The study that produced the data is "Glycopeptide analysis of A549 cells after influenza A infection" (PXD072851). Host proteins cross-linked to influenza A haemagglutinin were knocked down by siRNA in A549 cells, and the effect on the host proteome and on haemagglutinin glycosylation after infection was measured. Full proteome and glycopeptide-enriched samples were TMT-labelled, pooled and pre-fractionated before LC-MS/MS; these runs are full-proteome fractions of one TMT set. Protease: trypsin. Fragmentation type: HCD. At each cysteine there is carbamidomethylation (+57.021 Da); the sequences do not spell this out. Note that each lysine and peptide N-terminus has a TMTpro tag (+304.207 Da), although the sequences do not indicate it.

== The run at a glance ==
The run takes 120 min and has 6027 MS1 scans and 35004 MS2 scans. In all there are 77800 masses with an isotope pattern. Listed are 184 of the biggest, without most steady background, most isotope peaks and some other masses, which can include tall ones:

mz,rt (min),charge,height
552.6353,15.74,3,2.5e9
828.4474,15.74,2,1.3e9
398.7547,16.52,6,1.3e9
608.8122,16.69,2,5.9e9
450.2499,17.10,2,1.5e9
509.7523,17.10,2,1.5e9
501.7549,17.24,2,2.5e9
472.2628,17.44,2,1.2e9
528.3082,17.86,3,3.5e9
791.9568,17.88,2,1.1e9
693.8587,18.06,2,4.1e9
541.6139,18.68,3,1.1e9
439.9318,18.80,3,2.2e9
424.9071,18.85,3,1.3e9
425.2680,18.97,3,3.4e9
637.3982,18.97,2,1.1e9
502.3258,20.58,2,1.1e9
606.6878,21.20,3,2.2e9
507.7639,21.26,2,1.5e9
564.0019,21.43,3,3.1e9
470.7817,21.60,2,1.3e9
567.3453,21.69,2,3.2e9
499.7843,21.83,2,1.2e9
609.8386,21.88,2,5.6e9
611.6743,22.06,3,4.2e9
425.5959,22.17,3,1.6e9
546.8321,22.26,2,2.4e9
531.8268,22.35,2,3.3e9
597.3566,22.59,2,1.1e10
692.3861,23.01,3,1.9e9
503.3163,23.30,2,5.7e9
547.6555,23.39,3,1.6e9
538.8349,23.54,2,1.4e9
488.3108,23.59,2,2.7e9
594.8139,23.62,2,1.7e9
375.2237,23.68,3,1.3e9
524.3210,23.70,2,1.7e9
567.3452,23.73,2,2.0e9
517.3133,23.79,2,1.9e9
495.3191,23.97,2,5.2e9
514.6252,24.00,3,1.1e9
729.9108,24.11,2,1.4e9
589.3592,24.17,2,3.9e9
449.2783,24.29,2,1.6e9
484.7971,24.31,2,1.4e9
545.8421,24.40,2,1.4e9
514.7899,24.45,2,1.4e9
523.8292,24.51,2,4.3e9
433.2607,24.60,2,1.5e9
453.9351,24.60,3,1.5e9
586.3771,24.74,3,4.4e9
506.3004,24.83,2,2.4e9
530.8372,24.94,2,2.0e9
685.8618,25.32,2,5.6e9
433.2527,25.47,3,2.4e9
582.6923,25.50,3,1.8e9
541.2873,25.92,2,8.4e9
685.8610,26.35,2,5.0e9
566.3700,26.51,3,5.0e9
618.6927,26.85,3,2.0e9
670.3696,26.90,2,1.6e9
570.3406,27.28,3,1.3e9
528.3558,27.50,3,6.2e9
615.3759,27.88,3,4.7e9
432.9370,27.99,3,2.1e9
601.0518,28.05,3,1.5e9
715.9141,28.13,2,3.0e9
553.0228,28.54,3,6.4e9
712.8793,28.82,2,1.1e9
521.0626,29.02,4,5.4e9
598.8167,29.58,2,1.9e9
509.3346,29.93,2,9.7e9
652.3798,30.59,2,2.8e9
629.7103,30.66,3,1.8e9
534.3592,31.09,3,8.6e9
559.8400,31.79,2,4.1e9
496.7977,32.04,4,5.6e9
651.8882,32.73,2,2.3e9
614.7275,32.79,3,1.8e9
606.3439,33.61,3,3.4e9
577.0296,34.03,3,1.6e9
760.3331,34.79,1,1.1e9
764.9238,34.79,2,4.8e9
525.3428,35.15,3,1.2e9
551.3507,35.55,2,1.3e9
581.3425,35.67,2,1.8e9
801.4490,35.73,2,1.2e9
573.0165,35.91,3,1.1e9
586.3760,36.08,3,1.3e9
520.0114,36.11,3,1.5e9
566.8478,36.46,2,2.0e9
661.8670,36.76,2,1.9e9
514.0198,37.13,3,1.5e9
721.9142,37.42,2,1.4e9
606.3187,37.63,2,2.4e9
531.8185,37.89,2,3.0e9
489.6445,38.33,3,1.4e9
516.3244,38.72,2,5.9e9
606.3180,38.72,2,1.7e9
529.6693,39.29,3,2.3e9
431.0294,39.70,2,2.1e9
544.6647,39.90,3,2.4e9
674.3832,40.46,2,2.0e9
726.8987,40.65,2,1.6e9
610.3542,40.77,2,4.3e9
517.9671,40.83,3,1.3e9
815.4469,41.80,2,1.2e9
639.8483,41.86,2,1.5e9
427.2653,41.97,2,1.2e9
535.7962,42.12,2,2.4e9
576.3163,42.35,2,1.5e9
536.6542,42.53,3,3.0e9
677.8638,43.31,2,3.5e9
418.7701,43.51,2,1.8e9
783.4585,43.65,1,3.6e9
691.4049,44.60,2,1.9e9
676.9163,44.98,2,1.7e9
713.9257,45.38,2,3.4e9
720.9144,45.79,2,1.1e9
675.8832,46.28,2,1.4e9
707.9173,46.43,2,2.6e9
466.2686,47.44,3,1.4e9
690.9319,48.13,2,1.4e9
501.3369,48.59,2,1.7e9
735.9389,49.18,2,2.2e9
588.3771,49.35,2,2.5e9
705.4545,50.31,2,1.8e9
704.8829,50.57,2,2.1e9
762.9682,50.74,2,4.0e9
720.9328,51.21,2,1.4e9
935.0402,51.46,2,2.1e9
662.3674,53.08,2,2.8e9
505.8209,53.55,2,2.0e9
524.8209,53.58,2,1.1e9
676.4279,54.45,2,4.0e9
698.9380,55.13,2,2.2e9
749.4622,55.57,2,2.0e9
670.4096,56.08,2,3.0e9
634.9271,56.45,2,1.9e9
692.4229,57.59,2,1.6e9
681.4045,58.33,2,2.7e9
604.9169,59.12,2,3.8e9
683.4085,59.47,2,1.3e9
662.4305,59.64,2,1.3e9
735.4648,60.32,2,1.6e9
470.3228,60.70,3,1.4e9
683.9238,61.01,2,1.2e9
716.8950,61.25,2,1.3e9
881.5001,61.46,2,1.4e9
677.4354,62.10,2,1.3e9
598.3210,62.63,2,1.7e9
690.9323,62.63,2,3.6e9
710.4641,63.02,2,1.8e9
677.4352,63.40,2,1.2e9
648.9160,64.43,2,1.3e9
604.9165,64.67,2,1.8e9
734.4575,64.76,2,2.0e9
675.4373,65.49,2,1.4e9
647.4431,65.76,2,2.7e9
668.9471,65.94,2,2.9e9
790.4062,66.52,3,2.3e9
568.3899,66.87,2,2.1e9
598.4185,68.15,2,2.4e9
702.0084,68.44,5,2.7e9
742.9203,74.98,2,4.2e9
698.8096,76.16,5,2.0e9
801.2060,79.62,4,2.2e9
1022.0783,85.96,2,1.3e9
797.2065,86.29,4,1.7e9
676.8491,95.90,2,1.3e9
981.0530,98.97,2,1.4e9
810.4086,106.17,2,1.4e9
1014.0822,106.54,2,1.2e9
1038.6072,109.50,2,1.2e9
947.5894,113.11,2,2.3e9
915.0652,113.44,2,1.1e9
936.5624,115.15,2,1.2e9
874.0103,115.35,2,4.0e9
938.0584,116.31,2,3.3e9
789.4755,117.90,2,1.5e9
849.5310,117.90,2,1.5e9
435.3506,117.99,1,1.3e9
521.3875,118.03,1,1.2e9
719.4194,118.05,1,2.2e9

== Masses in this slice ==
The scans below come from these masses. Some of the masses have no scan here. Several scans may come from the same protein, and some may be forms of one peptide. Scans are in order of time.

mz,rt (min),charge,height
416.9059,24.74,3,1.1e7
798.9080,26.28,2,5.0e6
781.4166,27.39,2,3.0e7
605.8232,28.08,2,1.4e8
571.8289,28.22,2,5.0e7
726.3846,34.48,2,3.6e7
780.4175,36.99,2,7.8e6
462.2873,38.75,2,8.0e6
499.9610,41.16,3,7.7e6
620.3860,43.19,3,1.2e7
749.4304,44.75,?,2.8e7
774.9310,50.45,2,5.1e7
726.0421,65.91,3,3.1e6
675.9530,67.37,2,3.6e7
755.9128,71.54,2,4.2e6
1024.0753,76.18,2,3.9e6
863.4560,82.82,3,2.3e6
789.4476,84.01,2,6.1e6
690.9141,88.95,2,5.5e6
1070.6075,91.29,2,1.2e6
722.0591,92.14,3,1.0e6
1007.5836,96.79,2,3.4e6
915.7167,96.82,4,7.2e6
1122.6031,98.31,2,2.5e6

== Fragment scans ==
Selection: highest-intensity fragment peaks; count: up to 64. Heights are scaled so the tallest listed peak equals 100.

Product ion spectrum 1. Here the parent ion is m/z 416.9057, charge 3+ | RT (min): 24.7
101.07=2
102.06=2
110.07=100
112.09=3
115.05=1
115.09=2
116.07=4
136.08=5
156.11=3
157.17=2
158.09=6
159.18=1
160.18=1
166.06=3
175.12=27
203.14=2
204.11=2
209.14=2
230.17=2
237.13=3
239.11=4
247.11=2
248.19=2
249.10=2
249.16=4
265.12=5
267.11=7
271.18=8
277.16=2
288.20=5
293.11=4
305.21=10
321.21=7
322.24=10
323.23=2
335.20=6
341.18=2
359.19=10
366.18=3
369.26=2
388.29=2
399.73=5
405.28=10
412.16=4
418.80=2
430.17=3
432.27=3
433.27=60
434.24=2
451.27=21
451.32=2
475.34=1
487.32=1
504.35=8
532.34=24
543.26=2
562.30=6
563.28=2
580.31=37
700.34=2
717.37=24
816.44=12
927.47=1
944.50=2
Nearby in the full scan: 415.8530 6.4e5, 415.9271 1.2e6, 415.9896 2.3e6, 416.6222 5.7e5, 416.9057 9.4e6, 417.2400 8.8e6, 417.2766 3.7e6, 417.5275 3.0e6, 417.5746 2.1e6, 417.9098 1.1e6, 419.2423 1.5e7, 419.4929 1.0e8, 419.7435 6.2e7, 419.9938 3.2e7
Proposed peptides: {"QVHEYLR": 0.99}
Protein: Serine/threonine-protein phosphatase 2A 55 kDa regulatory subunit B alpha isoform (PPP2R2A, P63151) (or a close relative)
Peak identities: immonium Q = 101.07, immonium E = 102.06, immonium H = 110.07, immonium R-NH3 = 112.09, immonium Y = 136.08, y1-NH3 = 158.09, y1 = 175.12, int VH-CO = 209.14, int VH = 237.13, int HE-CO = 239.11, int HE-H2O = 249.10, int YL-CO = 249.16, int EY-CO = 265.12, int HE = 267.11, y2-NH3 = 271.18, int YL = 277.16, y2 = 288.20, int EY = 293.11, tag ion = 305.21, b3^2+ = 335.20, y5^2+ = 359.19, int VHE = 366.18, b4^2+ = 399.73, a1 = 405.28, int HEY-H2O = 412.16, int HEY = 430.17, b1 = 433.27, y3-NH3 = 434.24, y3 = 451.27, a2 = 504.35, b2 = 532.34, int HEYL = 543.26, y4-H2O = 562.30, y4-NH3 = 563.28, y4 = 580.31, y5-NH3 = 700.34, y5 = 717.37, y6 = 816.44

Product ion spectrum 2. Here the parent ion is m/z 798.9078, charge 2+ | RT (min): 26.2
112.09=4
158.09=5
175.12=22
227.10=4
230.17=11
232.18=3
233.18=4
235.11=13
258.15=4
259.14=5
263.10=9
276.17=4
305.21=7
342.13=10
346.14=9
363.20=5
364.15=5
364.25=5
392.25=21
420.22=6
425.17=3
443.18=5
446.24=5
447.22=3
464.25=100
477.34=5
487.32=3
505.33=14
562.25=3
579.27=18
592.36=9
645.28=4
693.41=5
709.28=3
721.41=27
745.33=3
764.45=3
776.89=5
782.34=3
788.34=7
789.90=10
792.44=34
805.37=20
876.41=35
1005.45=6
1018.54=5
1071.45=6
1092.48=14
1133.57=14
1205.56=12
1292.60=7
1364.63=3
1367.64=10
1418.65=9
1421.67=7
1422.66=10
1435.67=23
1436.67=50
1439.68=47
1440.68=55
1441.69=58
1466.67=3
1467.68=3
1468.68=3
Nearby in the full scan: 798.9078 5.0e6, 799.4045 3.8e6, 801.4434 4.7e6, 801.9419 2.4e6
Proposed peptides: {"SLSEAPEDTSTR": 0.99}
Protein: Eukaryotic translation initiation factor 2D (EIF2D, P41214)
Peak identities: immonium R-NH3 = 112.09, y1-NH3 = 158.09, y1 = 175.12, int PE = 227.10, y2-NH3 = 259.14, y2 = 276.17, tag ion = 305.21, int PED = 342.13, y3 = 363.20, a1 = 364.25, b1 = 392.25, int PEDT = 443.18, y4-H2O = 446.24, y4-NH3 = 447.22, y4 = 464.25, a2 = 477.34, b2-H2O = 487.32, b2 = 505.33, y5-NH3 = 562.25, y5 = 579.27, b3 = 592.36, a4 = 693.41, b4 = 721.41, a5 = 764.45, y7-NH3 = 788.34, parent-H2O^2+ = 789.90, b5 = 792.44, y7 = 805.37, y8 = 876.41, y9 = 1005.45, b7 = 1018.54, y10 = 1092.48, b8 = 1133.57, y11 = 1205.56

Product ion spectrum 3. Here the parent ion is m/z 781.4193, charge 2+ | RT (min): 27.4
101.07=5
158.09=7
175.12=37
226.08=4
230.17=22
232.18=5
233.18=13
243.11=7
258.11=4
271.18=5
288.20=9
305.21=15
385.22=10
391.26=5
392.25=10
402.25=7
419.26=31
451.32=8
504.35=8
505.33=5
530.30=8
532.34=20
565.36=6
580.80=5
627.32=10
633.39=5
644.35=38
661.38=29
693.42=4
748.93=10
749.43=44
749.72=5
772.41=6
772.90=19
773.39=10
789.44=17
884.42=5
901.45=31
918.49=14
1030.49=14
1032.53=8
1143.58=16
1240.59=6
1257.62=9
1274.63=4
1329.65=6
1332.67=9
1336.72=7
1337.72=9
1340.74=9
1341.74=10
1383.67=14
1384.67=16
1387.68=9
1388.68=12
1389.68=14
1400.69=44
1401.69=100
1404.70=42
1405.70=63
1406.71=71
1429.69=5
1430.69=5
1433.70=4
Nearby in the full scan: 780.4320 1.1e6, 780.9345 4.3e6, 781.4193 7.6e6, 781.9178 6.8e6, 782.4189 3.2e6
Proposed peptides: {"NLEQENQNLR": 0.99}
Protein: Protein POF1B (POF1B, Q8WVV4)
Peak identities: immonium Q = 101.07, y1-NH3 = 158.09, y1 = 175.12, y2-NH3 = 271.18, y2 = 288.20, tag ion = 305.21, y3-NH3 = 385.22, a1 = 391.26, y3 = 402.25, b1 = 419.26, a2 = 504.35, y4 = 530.30, b2 = 532.34, y5-NH3 = 627.32, a3 = 633.39, y5 = 644.35, b3 = 661.38, parent-H2O^2+ = 772.41, parent-NH3^2+ = 772.90, y6 = 773.39, b4 = 789.44, y7-NH3 = 884.42, y7 = 901.45, b5 = 918.49, y8 = 1030.49, b6 = 1032.53, y9 = 1143.58, b8 = 1274.63

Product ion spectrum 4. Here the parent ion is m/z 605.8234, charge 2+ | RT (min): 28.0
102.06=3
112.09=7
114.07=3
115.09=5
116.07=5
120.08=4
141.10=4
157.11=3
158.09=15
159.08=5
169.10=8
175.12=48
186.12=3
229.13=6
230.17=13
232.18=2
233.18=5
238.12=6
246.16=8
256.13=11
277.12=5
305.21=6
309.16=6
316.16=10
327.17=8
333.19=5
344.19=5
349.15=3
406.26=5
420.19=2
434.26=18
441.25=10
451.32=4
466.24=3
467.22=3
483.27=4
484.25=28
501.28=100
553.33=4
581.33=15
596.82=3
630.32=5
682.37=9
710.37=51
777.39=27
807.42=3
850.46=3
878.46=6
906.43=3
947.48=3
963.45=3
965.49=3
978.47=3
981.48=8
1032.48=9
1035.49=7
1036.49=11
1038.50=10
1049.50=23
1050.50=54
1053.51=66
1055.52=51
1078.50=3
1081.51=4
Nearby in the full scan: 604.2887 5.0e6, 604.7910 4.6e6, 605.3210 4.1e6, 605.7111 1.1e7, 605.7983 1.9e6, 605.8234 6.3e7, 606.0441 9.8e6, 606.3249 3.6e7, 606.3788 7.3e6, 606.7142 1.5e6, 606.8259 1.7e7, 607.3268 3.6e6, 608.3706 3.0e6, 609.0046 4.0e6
Proposed peptides: {"EFEPASAR": 0.99}
Protein: Ubiquitin carboxyl-terminal hydrolase 39 (USP39, Q53GS9)
Peak identities: immonium E = 102.06, immonium R-NH3 = 112.09, immonium F = 120.08, int PA-CO = 141.10, y1-H2O = 157.11, y1-NH3 = 158.09, int AS = 159.08, int PA = 169.10, y1 = 175.12, y2-NH3 = 229.13, int PAS-H2O = 238.12, y2 = 246.16, int PAS = 256.13, int FE = 277.12, tag ion = 305.21, y3-NH3 = 316.16, int PASA = 327.17, y3 = 333.19, a1 = 406.26, b1 = 434.26, y5-H2O = 483.27, y5-NH3 = 484.25, y5 = 501.28, a2 = 553.33, b2 = 581.33, parent-H2O^2+ = 596.82, y6 = 630.32, a3 = 682.37, b3 = 710.37, y7 = 777.39, b4 = 807.42, a5 = 850.46, b5 = 878.46, b6-H2O = 947.48, b6 = 965.49

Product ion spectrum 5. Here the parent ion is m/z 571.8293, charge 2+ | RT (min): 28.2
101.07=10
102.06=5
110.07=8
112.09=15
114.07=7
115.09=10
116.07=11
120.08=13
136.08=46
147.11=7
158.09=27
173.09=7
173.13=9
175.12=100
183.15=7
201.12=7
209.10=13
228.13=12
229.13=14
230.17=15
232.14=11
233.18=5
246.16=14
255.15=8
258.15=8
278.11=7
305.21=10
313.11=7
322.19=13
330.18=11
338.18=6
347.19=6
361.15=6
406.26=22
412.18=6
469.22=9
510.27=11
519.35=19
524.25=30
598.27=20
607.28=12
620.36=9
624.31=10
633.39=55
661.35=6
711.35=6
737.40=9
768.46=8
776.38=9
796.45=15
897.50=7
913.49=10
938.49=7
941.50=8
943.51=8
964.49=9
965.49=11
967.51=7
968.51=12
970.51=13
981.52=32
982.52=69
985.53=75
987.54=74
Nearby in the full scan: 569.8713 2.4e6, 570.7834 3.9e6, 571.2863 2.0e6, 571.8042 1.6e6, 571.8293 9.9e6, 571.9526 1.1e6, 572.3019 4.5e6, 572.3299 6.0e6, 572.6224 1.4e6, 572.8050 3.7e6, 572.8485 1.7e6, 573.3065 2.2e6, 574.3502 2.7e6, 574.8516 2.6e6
Proposed peptides: {"TLNYTAR": 0.99}
Protein: DNA-directed RNA polymerase II subunit RPB4 (POLR2D, O15514)
Peak identities: immonium R-NH3 = 112.09, immonium Y = 136.08, y1-NH3 = 158.09, y1 = 175.12, y2-NH3 = 229.13, y2 = 246.16, tag ion = 305.21, y3-NH3 = 330.18, b1 = 406.26, y4 = 510.27, b2 = 519.35, y5-NH3 = 607.28, y5 = 624.31, b3 = 633.39, y6 = 737.40, a4 = 768.46, b4 = 796.45, b5 = 897.50

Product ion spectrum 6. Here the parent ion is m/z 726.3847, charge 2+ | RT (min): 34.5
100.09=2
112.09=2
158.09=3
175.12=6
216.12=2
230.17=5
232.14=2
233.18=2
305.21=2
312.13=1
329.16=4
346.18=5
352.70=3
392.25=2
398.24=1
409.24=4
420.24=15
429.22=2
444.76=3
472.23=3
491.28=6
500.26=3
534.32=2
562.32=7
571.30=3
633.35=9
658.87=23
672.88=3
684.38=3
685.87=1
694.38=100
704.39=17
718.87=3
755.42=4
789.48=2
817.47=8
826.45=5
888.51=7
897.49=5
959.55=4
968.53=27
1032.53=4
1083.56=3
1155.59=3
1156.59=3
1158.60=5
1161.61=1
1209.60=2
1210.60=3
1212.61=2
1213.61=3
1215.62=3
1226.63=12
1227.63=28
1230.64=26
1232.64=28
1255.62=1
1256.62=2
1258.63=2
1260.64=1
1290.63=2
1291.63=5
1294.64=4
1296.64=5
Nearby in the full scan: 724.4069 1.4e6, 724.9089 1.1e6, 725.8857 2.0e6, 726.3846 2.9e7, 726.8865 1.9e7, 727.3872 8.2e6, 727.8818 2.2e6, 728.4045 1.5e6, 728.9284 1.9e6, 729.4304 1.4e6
Proposed peptides: {"DAAAALAAM[Oxidation]NGR": 0.99}
Protein: Nucleolysin TIAR (TIAL1, Q01085)
Peak identities: immonium R-NH3 = 112.09, y1-NH3 = 158.09, y1 = 175.12, y2 = 232.14, tag ion = 305.21, y3-NH3 = 329.16, y3 = 346.18, a1 = 392.25, b1 = 420.24, y4-CH4SO = 429.22, b2 = 491.28, y5-CH4SO = 500.26, a3 = 534.32, b3 = 562.32, y6-CH4SO = 571.30, b4 = 633.35, y7-CH4SO = 684.38, parent-CH4SO^2+ = 694.38, b5 = 704.39, y8-CH4SO = 755.42, a6 = 789.48, b6 = 817.47, y9-CH4SO = 826.45, b7 = 888.51, y10-CH4SO = 897.49, b8 = 959.55, y11-CH4SO = 968.53, y11 = 1032.53

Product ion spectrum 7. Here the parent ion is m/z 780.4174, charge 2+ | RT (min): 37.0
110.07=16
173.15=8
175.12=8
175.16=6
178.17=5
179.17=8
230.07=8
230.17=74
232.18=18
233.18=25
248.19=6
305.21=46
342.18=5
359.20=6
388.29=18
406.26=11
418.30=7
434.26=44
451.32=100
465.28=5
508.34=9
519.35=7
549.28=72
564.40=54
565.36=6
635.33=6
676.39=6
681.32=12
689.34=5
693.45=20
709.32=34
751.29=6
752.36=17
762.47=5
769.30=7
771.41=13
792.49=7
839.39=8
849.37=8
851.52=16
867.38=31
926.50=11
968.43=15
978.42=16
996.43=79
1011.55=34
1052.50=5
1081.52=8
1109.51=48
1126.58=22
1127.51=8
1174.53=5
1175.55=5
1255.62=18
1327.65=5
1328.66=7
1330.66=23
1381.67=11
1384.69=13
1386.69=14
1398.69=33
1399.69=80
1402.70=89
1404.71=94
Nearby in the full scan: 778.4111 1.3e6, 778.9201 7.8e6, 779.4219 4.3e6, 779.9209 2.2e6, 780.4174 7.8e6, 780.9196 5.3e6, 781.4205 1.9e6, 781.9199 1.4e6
Proposed peptides: {"EDCASELK": 0.99}
Protein: Centromere protein M (CENPM, Q9NSP4)
Peak identities: tag ion = 305.21, a1 = 406.26, b1 = 434.26, y1 = 451.32, b2 = 549.28, y2 = 564.40, a3 = 681.32, y3 = 693.45, b3 = 709.32, y4-H2O = 762.47, parent-H2O^2+ = 771.41, a5 = 839.39, b5-H2O = 849.37, y5 = 851.52, b5 = 867.38, a6 = 968.43, b6-H2O = 978.42, b6 = 996.43, y6 = 1011.55, a7 = 1081.52, b7 = 1109.51, y7 = 1126.58

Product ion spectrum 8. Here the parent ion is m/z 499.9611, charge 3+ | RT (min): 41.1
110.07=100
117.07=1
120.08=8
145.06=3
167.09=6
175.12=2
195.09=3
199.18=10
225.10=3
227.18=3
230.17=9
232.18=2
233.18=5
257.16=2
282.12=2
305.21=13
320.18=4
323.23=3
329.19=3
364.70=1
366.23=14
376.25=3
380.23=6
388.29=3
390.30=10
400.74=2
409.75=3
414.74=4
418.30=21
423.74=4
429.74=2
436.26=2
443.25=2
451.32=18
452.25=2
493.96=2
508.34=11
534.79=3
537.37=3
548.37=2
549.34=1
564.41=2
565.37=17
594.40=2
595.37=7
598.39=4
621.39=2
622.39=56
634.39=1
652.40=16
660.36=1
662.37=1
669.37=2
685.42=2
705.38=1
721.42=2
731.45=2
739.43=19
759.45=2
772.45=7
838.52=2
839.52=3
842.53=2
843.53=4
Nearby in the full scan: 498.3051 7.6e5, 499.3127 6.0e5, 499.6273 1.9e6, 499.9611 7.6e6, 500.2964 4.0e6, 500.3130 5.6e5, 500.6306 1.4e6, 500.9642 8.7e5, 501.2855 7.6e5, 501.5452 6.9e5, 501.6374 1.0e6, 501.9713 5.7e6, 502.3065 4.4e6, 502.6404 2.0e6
Proposed peptides: {"LFGHSGSGK": 0.99}
Protein: Death-associated protein kinase 1 (DAPK1, P53355)
Peak identities: immonium H = 110.07, int SG-CO = 117.07, immonium F = 120.08, int SG = 145.06, int GH-CO = 167.09, int GH = 195.09, int HS = 225.10, int GHS = 282.12, tag ion = 305.21, b4^2+ = 380.23, a1 = 390.30, b5-H2O^2+ = 414.74, b1 = 418.30, b5^2+ = 423.74, y6-H2O^2+ = 429.74, b6-H2O^2+ = 443.25, y1 = 451.32, b6^2+ = 452.25, parent-H2O^3+ = 493.96, y2 = 508.34, a2 = 537.37, b2 = 565.37, a3 = 594.40, y3 = 595.37, b3 = 622.39, y4-H2O = 634.39, y4 = 652.40, y5-H2O = 721.42, a4 = 731.45, y5 = 739.43, b4 = 759.45

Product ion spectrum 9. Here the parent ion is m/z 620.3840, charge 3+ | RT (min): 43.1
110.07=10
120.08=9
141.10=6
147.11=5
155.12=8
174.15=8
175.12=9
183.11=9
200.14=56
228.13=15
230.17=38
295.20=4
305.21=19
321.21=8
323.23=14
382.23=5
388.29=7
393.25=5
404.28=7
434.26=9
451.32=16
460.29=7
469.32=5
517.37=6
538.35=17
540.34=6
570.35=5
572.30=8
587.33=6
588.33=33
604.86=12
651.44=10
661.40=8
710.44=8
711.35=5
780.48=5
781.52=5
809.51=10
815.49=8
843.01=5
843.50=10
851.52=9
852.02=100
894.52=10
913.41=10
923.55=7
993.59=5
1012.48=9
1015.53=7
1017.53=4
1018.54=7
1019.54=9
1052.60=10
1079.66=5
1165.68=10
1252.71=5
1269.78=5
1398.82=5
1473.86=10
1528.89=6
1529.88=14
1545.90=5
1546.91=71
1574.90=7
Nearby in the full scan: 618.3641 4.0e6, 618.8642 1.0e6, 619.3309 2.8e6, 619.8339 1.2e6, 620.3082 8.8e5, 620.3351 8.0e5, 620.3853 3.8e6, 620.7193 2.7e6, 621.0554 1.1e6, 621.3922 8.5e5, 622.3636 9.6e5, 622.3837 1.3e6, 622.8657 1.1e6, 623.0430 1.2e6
Proposed peptides: {"EKVNELSK": 0.90}
Protein: Alpha-S1-casein (CSN1S1, P02662, Bos taurus), a common contaminant
Peak identities: tag ion = 305.21, y4-NH3^2+ = 382.23, b1 = 434.26, y1 = 451.32, y2 = 538.35, b4^2+ = 540.34, b5^2+ = 604.86, y3 = 651.44, b6^2+ = 661.40, y4 = 780.48, y5 = 894.52, y6 = 993.59, b4 = 1079.66

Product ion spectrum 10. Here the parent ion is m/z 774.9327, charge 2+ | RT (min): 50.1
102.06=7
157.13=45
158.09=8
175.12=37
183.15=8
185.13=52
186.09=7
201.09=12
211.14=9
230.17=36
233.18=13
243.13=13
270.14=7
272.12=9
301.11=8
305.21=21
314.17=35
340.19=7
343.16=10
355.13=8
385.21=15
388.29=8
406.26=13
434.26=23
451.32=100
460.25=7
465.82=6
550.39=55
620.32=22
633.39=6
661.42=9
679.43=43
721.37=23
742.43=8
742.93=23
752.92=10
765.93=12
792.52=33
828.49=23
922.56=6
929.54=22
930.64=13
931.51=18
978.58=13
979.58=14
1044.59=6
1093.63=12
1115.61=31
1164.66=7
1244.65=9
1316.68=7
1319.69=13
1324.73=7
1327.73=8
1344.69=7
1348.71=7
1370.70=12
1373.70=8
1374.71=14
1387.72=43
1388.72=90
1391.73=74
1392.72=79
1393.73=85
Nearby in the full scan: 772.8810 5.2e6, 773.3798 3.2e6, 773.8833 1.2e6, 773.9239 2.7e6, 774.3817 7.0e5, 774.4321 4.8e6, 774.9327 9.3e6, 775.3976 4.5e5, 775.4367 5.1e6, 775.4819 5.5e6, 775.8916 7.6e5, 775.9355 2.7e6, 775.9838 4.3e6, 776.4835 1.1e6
Proposed peptides: {"EGETPLLTASAR": 0.99}
Protein: Death-associated protein kinase 1 (DAPK1, P53355)
Peak identities: immonium E = 102.06, y1-NH3 = 158.09, y1 = 175.12, tag ion = 305.21, a1 = 406.26, b1 = 434.26, b3 = 620.32, b4 = 721.37, parent-H2O^2+ = 765.93, y8 = 828.49, y9 = 929.54, b6 = 931.51, b7 = 1044.59, y11 = 1115.61

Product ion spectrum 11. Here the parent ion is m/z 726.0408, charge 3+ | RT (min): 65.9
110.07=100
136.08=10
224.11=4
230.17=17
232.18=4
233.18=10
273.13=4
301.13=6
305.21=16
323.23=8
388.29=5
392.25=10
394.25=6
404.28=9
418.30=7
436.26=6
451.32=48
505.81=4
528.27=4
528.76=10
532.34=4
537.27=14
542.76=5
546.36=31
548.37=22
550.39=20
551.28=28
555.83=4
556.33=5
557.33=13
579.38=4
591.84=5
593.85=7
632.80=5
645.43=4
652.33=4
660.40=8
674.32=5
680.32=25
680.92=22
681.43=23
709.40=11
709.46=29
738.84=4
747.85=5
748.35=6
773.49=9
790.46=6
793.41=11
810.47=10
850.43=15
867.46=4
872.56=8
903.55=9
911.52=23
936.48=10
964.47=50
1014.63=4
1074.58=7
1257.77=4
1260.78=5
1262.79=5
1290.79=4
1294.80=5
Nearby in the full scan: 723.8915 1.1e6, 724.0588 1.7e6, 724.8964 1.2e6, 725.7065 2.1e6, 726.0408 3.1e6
Proposed peptides: {"MDEIGNHYTEMVK as its M+1 isotope": 0.99}
Protein: Protein POF1B (POF1B, Q8WVV4)
Peak identities: immonium H = 110.07, immonium Y = 136.08, int HY-CO = 273.13, int HY = 301.13, tag ion = 305.21, b1 = 436.26, y1 = 451.32, b7-NH3^2+ = 542.76, y2 = 550.39, b8^2+ = 632.80, a3 = 652.33, b9-H2O^2+ = 674.32, b3 = 680.32, y3 = 681.43, b10-H2O^2+ = 738.84, b10^2+ = 747.85, b10^2+ M+1 = 748.35, b4 = 793.41, y4 = 810.47, b5 = 850.43, y5 = 911.52, a6 = 936.48, b6 = 964.47, y6 = 1074.58

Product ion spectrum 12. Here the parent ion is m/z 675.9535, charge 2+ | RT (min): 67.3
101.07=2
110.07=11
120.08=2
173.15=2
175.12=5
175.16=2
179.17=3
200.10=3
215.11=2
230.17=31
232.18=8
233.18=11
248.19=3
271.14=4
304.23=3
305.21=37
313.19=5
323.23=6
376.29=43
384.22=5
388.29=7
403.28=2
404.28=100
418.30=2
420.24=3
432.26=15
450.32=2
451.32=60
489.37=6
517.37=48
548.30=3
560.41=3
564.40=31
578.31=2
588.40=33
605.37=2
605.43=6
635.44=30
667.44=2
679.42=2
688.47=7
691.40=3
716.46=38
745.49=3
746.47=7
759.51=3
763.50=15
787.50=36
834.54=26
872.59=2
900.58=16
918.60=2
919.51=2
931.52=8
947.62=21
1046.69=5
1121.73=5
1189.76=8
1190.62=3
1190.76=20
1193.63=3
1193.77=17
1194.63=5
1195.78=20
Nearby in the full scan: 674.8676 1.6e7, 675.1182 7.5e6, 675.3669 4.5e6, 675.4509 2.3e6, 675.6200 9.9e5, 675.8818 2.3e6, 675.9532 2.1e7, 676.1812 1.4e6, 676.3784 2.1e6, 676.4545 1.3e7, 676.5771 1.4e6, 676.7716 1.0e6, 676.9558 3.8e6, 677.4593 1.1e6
Proposed peptides: {"VIAQALK": 0.99}
Protein: 2-hydroxyacyl-CoA lyase 1 (HACL1, Q9UJ83)
Peak identities: immonium Q = 101.07, int AQ = 200.10, int AQA = 271.14, tag ion = 305.21, int IAQ = 313.19, a1 = 376.29, int IAQA = 384.22, b1 = 404.28, y1 = 451.32, a2 = 489.37, b2 = 517.37, a3 = 560.41, y2 = 564.40, b3 = 588.40, y3 = 635.44, parent-NH3^2+ = 667.44, a4 = 688.47, b4 = 716.46, y4-H2O = 745.49, y4-NH3 = 746.47, a5 = 759.51, y4 = 763.50, b5 = 787.50, y5 = 834.54, a6 = 872.59, b6 = 900.58, y6 = 947.62

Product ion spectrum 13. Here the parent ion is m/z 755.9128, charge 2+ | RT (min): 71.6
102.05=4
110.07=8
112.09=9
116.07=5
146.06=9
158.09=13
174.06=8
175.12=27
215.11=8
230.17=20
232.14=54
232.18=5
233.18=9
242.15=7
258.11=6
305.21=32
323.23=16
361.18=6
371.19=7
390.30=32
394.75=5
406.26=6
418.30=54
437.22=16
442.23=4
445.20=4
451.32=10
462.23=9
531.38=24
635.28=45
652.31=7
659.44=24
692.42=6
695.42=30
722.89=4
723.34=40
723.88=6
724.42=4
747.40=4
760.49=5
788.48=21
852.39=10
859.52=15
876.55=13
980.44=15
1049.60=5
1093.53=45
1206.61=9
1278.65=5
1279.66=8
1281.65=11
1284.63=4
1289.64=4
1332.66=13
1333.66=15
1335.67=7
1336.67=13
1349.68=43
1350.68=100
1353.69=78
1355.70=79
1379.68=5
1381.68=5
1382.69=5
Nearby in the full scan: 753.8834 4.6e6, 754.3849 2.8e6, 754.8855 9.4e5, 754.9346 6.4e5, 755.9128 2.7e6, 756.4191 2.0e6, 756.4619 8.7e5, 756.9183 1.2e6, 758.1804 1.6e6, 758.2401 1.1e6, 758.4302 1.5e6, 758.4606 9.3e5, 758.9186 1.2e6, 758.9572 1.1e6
Proposed peptides: {"ILQEAW[Trp->Kynurenin]TEGR": 0.90}
Protein: Translation initiation factor eIF2B subunit delta (EIF2B4, Q9UI10)
Peak identities: immonium E = 102.05, immonium R-NH3 = 112.09, y1-NH3 = 158.09, y1 = 175.12, y2-NH3 = 215.11, y2 = 232.14, int LQ = 242.15, int QE = 258.11, tag ion = 305.21, y3 = 361.18, int LQE = 371.19, a1 = 390.30, b1 = 418.30, int LQEA = 442.23, y4-NH3 = 445.20, y4 = 462.23, b2 = 531.38, y5-NH3 = 635.28, y5 = 652.31, b3 = 659.44, y6 = 723.34, parent-NH3^2+ = 747.40, a4 = 760.49, b4 = 788.48, y7 = 852.39, b5 = 859.52, y8 = 980.44, b6 = 1049.60, y9 = 1093.53

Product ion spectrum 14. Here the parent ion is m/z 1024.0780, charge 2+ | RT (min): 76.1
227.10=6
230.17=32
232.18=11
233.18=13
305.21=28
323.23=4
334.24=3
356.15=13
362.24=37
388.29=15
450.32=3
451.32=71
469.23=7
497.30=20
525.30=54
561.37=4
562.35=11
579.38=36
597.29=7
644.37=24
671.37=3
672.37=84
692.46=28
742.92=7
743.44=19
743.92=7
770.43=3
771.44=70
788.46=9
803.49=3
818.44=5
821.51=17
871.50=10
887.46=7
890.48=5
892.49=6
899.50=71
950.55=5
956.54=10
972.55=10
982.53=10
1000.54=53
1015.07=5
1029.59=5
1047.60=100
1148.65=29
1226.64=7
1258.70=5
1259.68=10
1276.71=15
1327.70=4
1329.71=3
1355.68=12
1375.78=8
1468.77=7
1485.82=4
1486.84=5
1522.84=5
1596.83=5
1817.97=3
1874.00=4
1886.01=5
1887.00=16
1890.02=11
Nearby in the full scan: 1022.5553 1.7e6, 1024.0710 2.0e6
Proposed peptides: {"GYFVQTPEELQK": 0.99}
Protein: 2-hydroxyacyl-CoA lyase 1 (HACL1, Q9UJ83)
Peak identities: int PE = 227.10, tag ion = 305.21, a1 = 334.24, int PEE = 356.15, b1 = 362.24, y1 = 451.32, int PEEL = 469.23, a2 = 497.30, b2 = 525.30, y2-H2O = 561.37, y2-NH3 = 562.35, y2 = 579.38, int PEELQ = 597.29, a3 = 644.37, b3 = 672.37, y3 = 692.46, a4 = 743.44, b4 = 771.44, y4-H2O = 803.49, y4 = 821.51, a5 = 871.50, b5 = 899.50, y5 = 950.55, a6 = 972.55, b6-H2O = 982.53, b6 = 1000.54, parent-H2O^2+ = 1015.07, y6-H2O = 1029.59, y6 = 1047.60, y7 = 1148.65, b8 = 1226.64, y8-H2O = 1258.70, y8-NH3 = 1259.68, y8 = 1276.71, b9 = 1355.68, y9 = 1375.78, b10 = 1468.77, y10 = 1522.84, b11 = 1596.83

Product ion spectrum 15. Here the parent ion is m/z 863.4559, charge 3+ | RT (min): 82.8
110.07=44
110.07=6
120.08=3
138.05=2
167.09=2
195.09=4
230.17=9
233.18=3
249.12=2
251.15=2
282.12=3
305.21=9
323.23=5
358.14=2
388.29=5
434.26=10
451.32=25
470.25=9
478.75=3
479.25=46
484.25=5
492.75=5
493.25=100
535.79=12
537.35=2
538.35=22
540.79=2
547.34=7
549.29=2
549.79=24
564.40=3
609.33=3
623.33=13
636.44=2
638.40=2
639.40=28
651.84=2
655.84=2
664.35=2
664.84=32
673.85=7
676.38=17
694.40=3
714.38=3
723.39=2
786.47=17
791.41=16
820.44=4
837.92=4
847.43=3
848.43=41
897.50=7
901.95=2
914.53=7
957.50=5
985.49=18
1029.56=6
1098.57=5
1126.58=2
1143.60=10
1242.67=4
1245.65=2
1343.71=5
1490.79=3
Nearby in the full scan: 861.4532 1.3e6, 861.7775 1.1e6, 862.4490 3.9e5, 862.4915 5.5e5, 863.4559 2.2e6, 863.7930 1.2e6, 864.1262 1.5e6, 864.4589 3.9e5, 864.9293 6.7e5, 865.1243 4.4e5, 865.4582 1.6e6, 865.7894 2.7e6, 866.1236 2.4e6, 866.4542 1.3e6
Proposed peptides: {"EIEN[Deamidated]GHIFTVNDQFTSK": 0.99}
Protein: Cullin-3 (CUL3, Q13618)
Peak identities: immonium H = 110.07, immonium F = 120.08, int GH-CO = 167.09, int GH = 195.09, int FT = 249.12, int HI = 251.15, tag ion = 305.21, int NDQ = 358.14, b1 = 434.26, y1 = 451.32, b6-H2O^2+ = 484.25, b6^2+ = 493.25, y2 = 538.35, b7-H2O^2+ = 540.79, b2 = 547.34, b7^2+ = 549.79, b8^2+ = 623.33, y3 = 639.40, b9-H2O^2+ = 664.84, b9^2+ = 673.85, b3 = 676.38, b10-H2O^2+ = 714.38, b10^2+ = 723.39, y4 = 786.47, b4 = 791.41, a5 = 820.44, b12^2+ = 837.92, b5 = 848.43, y5-NH3 = 897.50, b13^2+ = 901.95, y5 = 914.53, a6 = 957.50, b6 = 985.49, y6 = 1029.56, b7 = 1098.57, y7-NH3 = 1126.58, y7 = 1143.60, y8 = 1242.67, b8 = 1245.65, y9 = 1343.71, y10 = 1490.79

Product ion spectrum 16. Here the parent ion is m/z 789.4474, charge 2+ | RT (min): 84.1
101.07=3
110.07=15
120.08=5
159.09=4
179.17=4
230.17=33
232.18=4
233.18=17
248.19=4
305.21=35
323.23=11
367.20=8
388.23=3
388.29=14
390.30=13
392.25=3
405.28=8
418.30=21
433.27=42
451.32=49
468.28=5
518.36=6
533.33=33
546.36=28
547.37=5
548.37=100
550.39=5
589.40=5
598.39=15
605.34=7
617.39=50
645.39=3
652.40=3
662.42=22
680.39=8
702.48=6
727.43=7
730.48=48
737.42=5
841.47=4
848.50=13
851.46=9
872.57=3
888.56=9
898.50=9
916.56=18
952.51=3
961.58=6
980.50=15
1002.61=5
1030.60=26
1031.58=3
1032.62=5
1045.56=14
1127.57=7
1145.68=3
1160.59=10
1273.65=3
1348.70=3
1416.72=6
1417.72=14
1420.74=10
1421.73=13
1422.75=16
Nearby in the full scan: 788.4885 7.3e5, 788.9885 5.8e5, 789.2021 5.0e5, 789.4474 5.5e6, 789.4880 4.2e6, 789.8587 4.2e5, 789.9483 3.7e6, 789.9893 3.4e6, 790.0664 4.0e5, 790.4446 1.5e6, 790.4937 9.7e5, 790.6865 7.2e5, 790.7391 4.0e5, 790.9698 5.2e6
Proposed peptides: {"IDFGNEFK": 0.99}
Protein: Death-associated protein kinase 1 (DAPK1, P53355)
Peak identities: immonium F = 120.08, tag ion = 305.21, a1 = 390.30, b1 = 418.30, y1 = 451.32, b2 = 533.33, y2 = 598.39, a3 = 652.40, b3 = 680.39, y3 = 727.43, b4 = 737.42, y4 = 841.47, b5 = 851.46, y5 = 898.50, a6 = 952.51, b6 = 980.50, y6 = 1045.56, b7 = 1127.57, y7 = 1160.59
Apparently also in the isolation window: QLALWNPK, 2+, precursor 789.49. Ions: b2 = 546.36, y2 = 548.37, b3 = 617.39, y3 = 662.42, b4 = 730.48, y4 = 848.50, b5 = 916.56, y5 = 961.58, b6 = 1030.60, y6 = 1032.62

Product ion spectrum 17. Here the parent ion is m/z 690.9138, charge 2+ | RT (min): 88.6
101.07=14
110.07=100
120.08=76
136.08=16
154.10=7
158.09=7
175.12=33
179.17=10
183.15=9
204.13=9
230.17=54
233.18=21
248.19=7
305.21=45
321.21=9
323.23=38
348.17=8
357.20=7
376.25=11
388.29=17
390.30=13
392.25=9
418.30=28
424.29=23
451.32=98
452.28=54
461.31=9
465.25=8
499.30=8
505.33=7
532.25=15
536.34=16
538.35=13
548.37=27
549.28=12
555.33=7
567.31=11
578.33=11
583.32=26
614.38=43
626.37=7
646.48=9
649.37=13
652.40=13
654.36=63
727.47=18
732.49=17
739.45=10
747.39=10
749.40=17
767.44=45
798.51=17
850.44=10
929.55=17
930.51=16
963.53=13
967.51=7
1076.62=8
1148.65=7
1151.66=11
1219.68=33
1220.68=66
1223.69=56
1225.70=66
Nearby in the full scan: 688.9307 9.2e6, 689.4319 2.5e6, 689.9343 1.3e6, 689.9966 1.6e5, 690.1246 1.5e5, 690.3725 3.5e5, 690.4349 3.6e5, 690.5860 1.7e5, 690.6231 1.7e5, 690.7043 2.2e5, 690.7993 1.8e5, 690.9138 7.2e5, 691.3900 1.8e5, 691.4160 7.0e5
Proposed peptides: {"IISTLPSW[Trp->Kynurenin]R": 0.40}
Protein: Death-associated protein kinase 1 (DAPK1, P53355), if the peptide is right
Peak identities: y1-NH3 = 158.09, y1 = 175.12, tag ion = 305.21, y2-NH3 = 348.17, a1 = 390.30, b1 = 418.30, y4-NH3 = 532.25, y4 = 549.28, y7 = 850.44, y8 = 963.53

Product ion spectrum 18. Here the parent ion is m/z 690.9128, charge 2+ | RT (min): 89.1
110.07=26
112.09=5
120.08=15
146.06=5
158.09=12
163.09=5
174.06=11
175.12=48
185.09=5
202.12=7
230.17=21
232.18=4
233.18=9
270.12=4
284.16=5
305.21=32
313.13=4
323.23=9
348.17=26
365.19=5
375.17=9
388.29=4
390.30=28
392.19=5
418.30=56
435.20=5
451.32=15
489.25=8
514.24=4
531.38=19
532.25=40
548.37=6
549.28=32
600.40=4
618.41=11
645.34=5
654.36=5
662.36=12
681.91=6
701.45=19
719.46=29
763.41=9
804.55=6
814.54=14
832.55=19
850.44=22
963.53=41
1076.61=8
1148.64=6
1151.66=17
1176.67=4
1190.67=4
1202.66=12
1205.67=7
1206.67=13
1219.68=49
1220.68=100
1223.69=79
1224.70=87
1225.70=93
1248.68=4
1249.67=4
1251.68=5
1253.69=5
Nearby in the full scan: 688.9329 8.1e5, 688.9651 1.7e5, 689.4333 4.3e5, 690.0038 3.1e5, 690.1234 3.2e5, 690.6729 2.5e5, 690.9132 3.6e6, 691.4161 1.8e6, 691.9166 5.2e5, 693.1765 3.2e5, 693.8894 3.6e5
Proposed peptides: {"IISTLPSW[Trp->Kynurenin]R": 0.90}
Protein: Death-associated protein kinase 1 (DAPK1, P53355)
Peak identities: immonium R-NH3 = 112.09, y1-NH3 = 158.09, y1 = 175.12, tag ion = 305.21, y2-NH3 = 348.17, y2 = 365.19, int PSW[Trp->Kynurenin] = 375.17, a1 = 390.30, b1 = 418.30, y3-NH3 = 435.20, b2 = 531.38, y4-NH3 = 532.25, y4 = 549.28, b3-H2O = 600.40, b3 = 618.41, y5-NH3 = 645.34, y5 = 662.36, parent-H2O^2+ = 681.91, b4-H2O = 701.45, b4 = 719.46, y6 = 763.41, a5 = 804.55, b5-H2O = 814.54, b5 = 832.55, y7 = 850.44, y8 = 963.53

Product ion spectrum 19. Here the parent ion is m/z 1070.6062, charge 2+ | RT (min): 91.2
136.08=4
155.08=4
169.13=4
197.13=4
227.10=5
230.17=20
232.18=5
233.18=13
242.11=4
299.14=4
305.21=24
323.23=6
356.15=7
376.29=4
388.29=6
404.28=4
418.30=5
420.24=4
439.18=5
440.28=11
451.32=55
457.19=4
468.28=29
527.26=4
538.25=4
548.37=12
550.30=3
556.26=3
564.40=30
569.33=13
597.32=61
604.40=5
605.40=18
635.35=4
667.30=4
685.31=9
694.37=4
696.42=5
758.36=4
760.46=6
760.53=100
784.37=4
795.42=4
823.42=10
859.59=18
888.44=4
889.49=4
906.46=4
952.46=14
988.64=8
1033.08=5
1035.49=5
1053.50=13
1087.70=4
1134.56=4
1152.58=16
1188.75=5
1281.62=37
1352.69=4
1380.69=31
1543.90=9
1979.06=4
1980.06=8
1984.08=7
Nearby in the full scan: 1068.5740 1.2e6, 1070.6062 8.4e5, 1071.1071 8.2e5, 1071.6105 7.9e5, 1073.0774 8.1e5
Proposed peptides: {"YEPEETVEVPVLK": 0.99}
Protein: Protein Spindly (SPDL1, Q96EA4)
Peak identities: immonium Y = 136.08, int VP-CO = 169.13, int VP = 197.13, int EP = 227.10, tag ion = 305.21, int EPE = 356.15, a1 = 440.28, y1 = 451.32, int PEET = 457.19, b1 = 468.28, int PEETV = 556.26, y2 = 564.40, a2 = 569.33, b2 = 597.32, int PEETVE = 685.31, b3 = 694.37, y4 = 760.53, a4 = 795.42, b4 = 823.42, y5 = 859.59, b5 = 952.46, y6 = 988.64, b6-H2O = 1035.49, b6 = 1053.50, y7 = 1087.70, b7-H2O = 1134.56, b7 = 1152.58, y8 = 1188.75, b8 = 1281.62, a9 = 1352.69, b9 = 1380.69, y11 = 1543.90

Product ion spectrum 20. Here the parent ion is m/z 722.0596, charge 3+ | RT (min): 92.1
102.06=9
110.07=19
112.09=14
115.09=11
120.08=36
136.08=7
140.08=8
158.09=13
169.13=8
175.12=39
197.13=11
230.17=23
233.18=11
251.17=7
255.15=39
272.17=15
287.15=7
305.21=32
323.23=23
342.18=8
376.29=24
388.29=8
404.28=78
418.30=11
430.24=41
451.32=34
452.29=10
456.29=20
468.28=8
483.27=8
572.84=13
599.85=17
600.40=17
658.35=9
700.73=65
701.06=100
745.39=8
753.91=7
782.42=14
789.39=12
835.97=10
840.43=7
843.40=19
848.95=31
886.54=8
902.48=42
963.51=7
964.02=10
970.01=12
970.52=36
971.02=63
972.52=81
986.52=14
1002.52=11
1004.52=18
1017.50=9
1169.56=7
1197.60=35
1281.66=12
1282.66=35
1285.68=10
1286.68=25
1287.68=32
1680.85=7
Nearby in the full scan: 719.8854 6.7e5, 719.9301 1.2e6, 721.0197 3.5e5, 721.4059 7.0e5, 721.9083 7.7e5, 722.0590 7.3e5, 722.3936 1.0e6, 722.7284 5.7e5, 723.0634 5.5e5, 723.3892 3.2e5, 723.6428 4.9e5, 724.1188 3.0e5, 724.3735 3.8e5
Proposed peptides: {"VPVFRPM[Oxidation]DLMVEASPR": 0.99}
Protein: Serine/threonine-protein phosphatase 2A 55 kDa regulatory subunit B alpha isoform (PPP2R2A, P63151)
Peak identities: immonium E = 102.06, immonium R-NH3 = 112.09, immonium F = 120.08, y1-NH3 = 158.09, y1 = 175.12, y2-NH3 = 255.15, y2 = 272.17, tag ion = 305.21, y3-NH3 = 342.18, a1 = 376.29, b1 = 404.28, y4 = 430.24, b5^2+ = 452.29, b3 = 600.40, y6 = 658.35, parent-CH4SO^3+ = 700.73, parent-CH4SO^3+ M+1 = 701.06, b10-NH3^2+ = 745.39, b10^2+ = 753.91, y7 = 789.39, b5-NH3 = 886.54, y8 = 902.48, b15-H2O^2+ = 986.52, y9 = 1017.50, y11-CH4SO = 1197.60

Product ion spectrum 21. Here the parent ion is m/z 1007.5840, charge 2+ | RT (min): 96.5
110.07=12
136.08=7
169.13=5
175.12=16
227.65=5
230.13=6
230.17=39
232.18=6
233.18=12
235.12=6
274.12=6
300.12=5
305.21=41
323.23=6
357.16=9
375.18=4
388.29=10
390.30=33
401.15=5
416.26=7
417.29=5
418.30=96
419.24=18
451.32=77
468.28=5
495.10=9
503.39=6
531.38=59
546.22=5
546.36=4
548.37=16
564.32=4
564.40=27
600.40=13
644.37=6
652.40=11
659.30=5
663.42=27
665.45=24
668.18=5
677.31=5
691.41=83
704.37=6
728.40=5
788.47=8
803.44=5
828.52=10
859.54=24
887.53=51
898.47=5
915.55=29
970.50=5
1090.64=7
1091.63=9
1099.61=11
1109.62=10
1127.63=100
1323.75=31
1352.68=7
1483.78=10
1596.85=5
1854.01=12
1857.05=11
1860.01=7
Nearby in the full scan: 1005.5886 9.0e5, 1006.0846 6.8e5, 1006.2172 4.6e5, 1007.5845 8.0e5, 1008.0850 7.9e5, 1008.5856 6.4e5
Proposed peptides: {"LLCPVPDSYTLK": 0.99}
Protein: Ubiquitin carboxyl-terminal hydrolase 40 (USP40, Q9NVE5)
Peak identities: immonium Y = 136.08, int LC = 274.12, int PDS = 300.12, tag ion = 305.21, int CPV = 357.16, a1 = 390.30, b1 = 418.30, y1 = 451.32, a2 = 503.39, b2 = 531.38, y7^2+ = 564.32, y2 = 564.40, int PVPDSY = 659.30, a3 = 663.42, y3 = 665.45, int PDSYTL = 677.31, b3 = 691.41, b4 = 788.47, y4 = 828.52, a5 = 859.54, b5 = 887.53, y5 = 915.55, b7 = 1099.61, y7-H2O = 1109.62, y7 = 1127.63, y9 = 1323.75, y10 = 1483.78

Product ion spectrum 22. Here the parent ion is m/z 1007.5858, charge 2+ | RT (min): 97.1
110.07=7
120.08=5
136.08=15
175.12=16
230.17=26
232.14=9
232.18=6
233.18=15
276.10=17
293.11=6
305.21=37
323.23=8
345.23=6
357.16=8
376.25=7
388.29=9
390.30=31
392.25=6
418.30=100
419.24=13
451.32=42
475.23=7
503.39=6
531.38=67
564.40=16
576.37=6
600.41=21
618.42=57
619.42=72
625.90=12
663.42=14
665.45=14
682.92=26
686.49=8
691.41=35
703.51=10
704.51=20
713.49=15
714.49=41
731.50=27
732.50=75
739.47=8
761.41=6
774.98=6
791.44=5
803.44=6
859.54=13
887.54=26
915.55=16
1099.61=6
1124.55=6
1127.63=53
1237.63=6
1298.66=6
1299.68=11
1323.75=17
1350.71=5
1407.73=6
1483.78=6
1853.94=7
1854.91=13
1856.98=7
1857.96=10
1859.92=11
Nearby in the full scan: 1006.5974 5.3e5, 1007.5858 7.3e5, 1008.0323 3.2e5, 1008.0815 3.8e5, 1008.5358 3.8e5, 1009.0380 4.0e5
The same precursor as scan 21. Shared peaks include scan 21's b7, y1, y2, y3, y5, y7, y9 and y10.
Proposed peptides: {"LLCPVPDSYTLK": 0.99}
Protein: Ubiquitin carboxyl-terminal hydrolase 40 (USP40, Q9NVE5)
Peak identities: immonium Y = 136.08, tag ion = 305.21, int CPV = 357.16, a1 = 390.30, b1 = 418.30, y1 = 451.32, a2 = 503.39, b2 = 531.38, y2 = 564.40, a3 = 663.42, y3 = 665.45, b3 = 691.41, a5 = 859.54, b5 = 887.54, y5 = 915.55, b7 = 1099.61, y7 = 1127.63, y9 = 1323.75, y10 = 1483.78

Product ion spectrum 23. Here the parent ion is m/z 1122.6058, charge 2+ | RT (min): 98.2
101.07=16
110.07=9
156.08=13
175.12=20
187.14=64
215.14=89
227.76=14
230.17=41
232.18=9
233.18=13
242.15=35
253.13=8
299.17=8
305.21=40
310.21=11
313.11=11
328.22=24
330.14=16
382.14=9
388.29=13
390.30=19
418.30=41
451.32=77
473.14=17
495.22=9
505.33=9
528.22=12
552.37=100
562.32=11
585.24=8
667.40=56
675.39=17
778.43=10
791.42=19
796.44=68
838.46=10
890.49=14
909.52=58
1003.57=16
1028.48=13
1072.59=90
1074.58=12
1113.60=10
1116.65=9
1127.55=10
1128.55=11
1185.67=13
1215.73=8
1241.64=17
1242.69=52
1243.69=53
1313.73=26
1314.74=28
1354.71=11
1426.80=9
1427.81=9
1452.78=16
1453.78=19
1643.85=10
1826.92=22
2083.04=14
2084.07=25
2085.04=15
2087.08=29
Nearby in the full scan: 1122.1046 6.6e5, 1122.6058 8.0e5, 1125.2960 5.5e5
Proposed peptides: {"ISNGDVILVYGCSSLVSR as its M+1 isotope": 0.90}
Protein: Translation initiation factor eIF2B subunit delta (EIF2B4, Q9UI10)
Peak identities: y1 = 175.12, tag ion = 305.21, a1 = 390.30, b1 = 418.30, b2 = 505.33, b5 = 791.42, b6 = 890.49, b7 = 1003.57, y9 = 1028.48, parent-NH3^2+ = 1113.60, b8 = 1116.65, y10 = 1127.55, y10 M+1 = 1128.55, b9 = 1215.73, y13 = 1452.78, y13 M+1 = 1453.78

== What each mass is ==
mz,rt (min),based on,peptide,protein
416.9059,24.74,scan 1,QVHEYLR,PPP2R2A (or a close relative)
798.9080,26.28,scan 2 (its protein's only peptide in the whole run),SLSEAPEDTSTR,EIF2D (rests on one peptide)
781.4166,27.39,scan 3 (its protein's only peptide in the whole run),NLEQENQNLR,POF1B (rests on one peptide)
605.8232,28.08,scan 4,EFEPASAR,USP39
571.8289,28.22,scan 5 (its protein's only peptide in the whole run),TLNYTAR,POLR2D (rests on one peptide)
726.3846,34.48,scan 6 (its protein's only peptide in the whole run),DAAAALAAM[Oxidation]NGR,TIAL1 (rests on one peptide)
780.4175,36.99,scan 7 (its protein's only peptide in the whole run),EDCASELK,CENPM (rests on one peptide)
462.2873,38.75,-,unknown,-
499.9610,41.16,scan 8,LFGHSGSGK,DAPK1
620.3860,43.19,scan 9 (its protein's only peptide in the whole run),EKVNELSK,"CSN1S1 of Bos taurus, a contaminant (rests on one peptide)"
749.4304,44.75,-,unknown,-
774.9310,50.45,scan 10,EGETPLLTASAR,DAPK1
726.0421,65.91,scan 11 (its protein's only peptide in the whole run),MDEIGNHYTEMVK as its M+1 isotope,POF1B (rests on one peptide)
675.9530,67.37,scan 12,VIAQALK,HACL1
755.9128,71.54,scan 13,ILQEAW[Trp->Kynurenin]TEGR,EIF2B4
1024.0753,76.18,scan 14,GYFVQTPEELQK,HACL1
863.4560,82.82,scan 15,EIEN[Deamidated]GHIFTVNDQFTSK,CUL3
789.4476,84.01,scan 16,IDFGNEFK,DAPK1
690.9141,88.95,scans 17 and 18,IISTLPSW[Trp->Kynurenin]R,DAPK1
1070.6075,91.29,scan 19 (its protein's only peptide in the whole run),YEPEETVEVPVLK,SPDL1 (rests on one peptide)
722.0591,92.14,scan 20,VPVFRPM[Oxidation]DLMVEASPR,PPP2R2A
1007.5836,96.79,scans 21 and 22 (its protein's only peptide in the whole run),LLCPVPDSYTLK,USP40 (rests on one peptide)
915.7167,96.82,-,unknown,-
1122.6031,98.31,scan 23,ISNGDVILVYGCSSLVSR as its M+1 isotope,EIF2B4

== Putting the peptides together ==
- Scans 1 and 20: 2 peptides of Serine/threonine-protein phosphatase 2A 55 kDa regulatory subunit B alpha isoform (PPP2R2A, P63151). These scans cover residues 154-169 and 324-330 of its 447 residues. 1 of the peptides could also come from a close relative.
- Scans 3 and 11: 2 peptides of Protein POF1B (POF1B, Q8WVV4). These scans cover residues 428-437 and 453-465 of its 589 residues.
- Scans 8, 10, 16 and 18: 4 peptides of Death-associated protein kinase 1 (DAPK1, P53355). These scans cover residues 168-175, 510-521, 692-700 and 969-977 of its 1430 residues. Scan 17 may belong here too.
- Scans 12 and 14: 2 peptides of 2-hydroxyacyl-CoA lyase 1 (HACL1, Q9UJ83). These scans cover residues 19-25 and 529-540 of its 578 residues.
- Scans 13 and 23: 2 peptides of Translation initiation factor eIF2B subunit delta (EIF2B4, Q9UI10). These scans cover residues 327-354 of its 523 residues.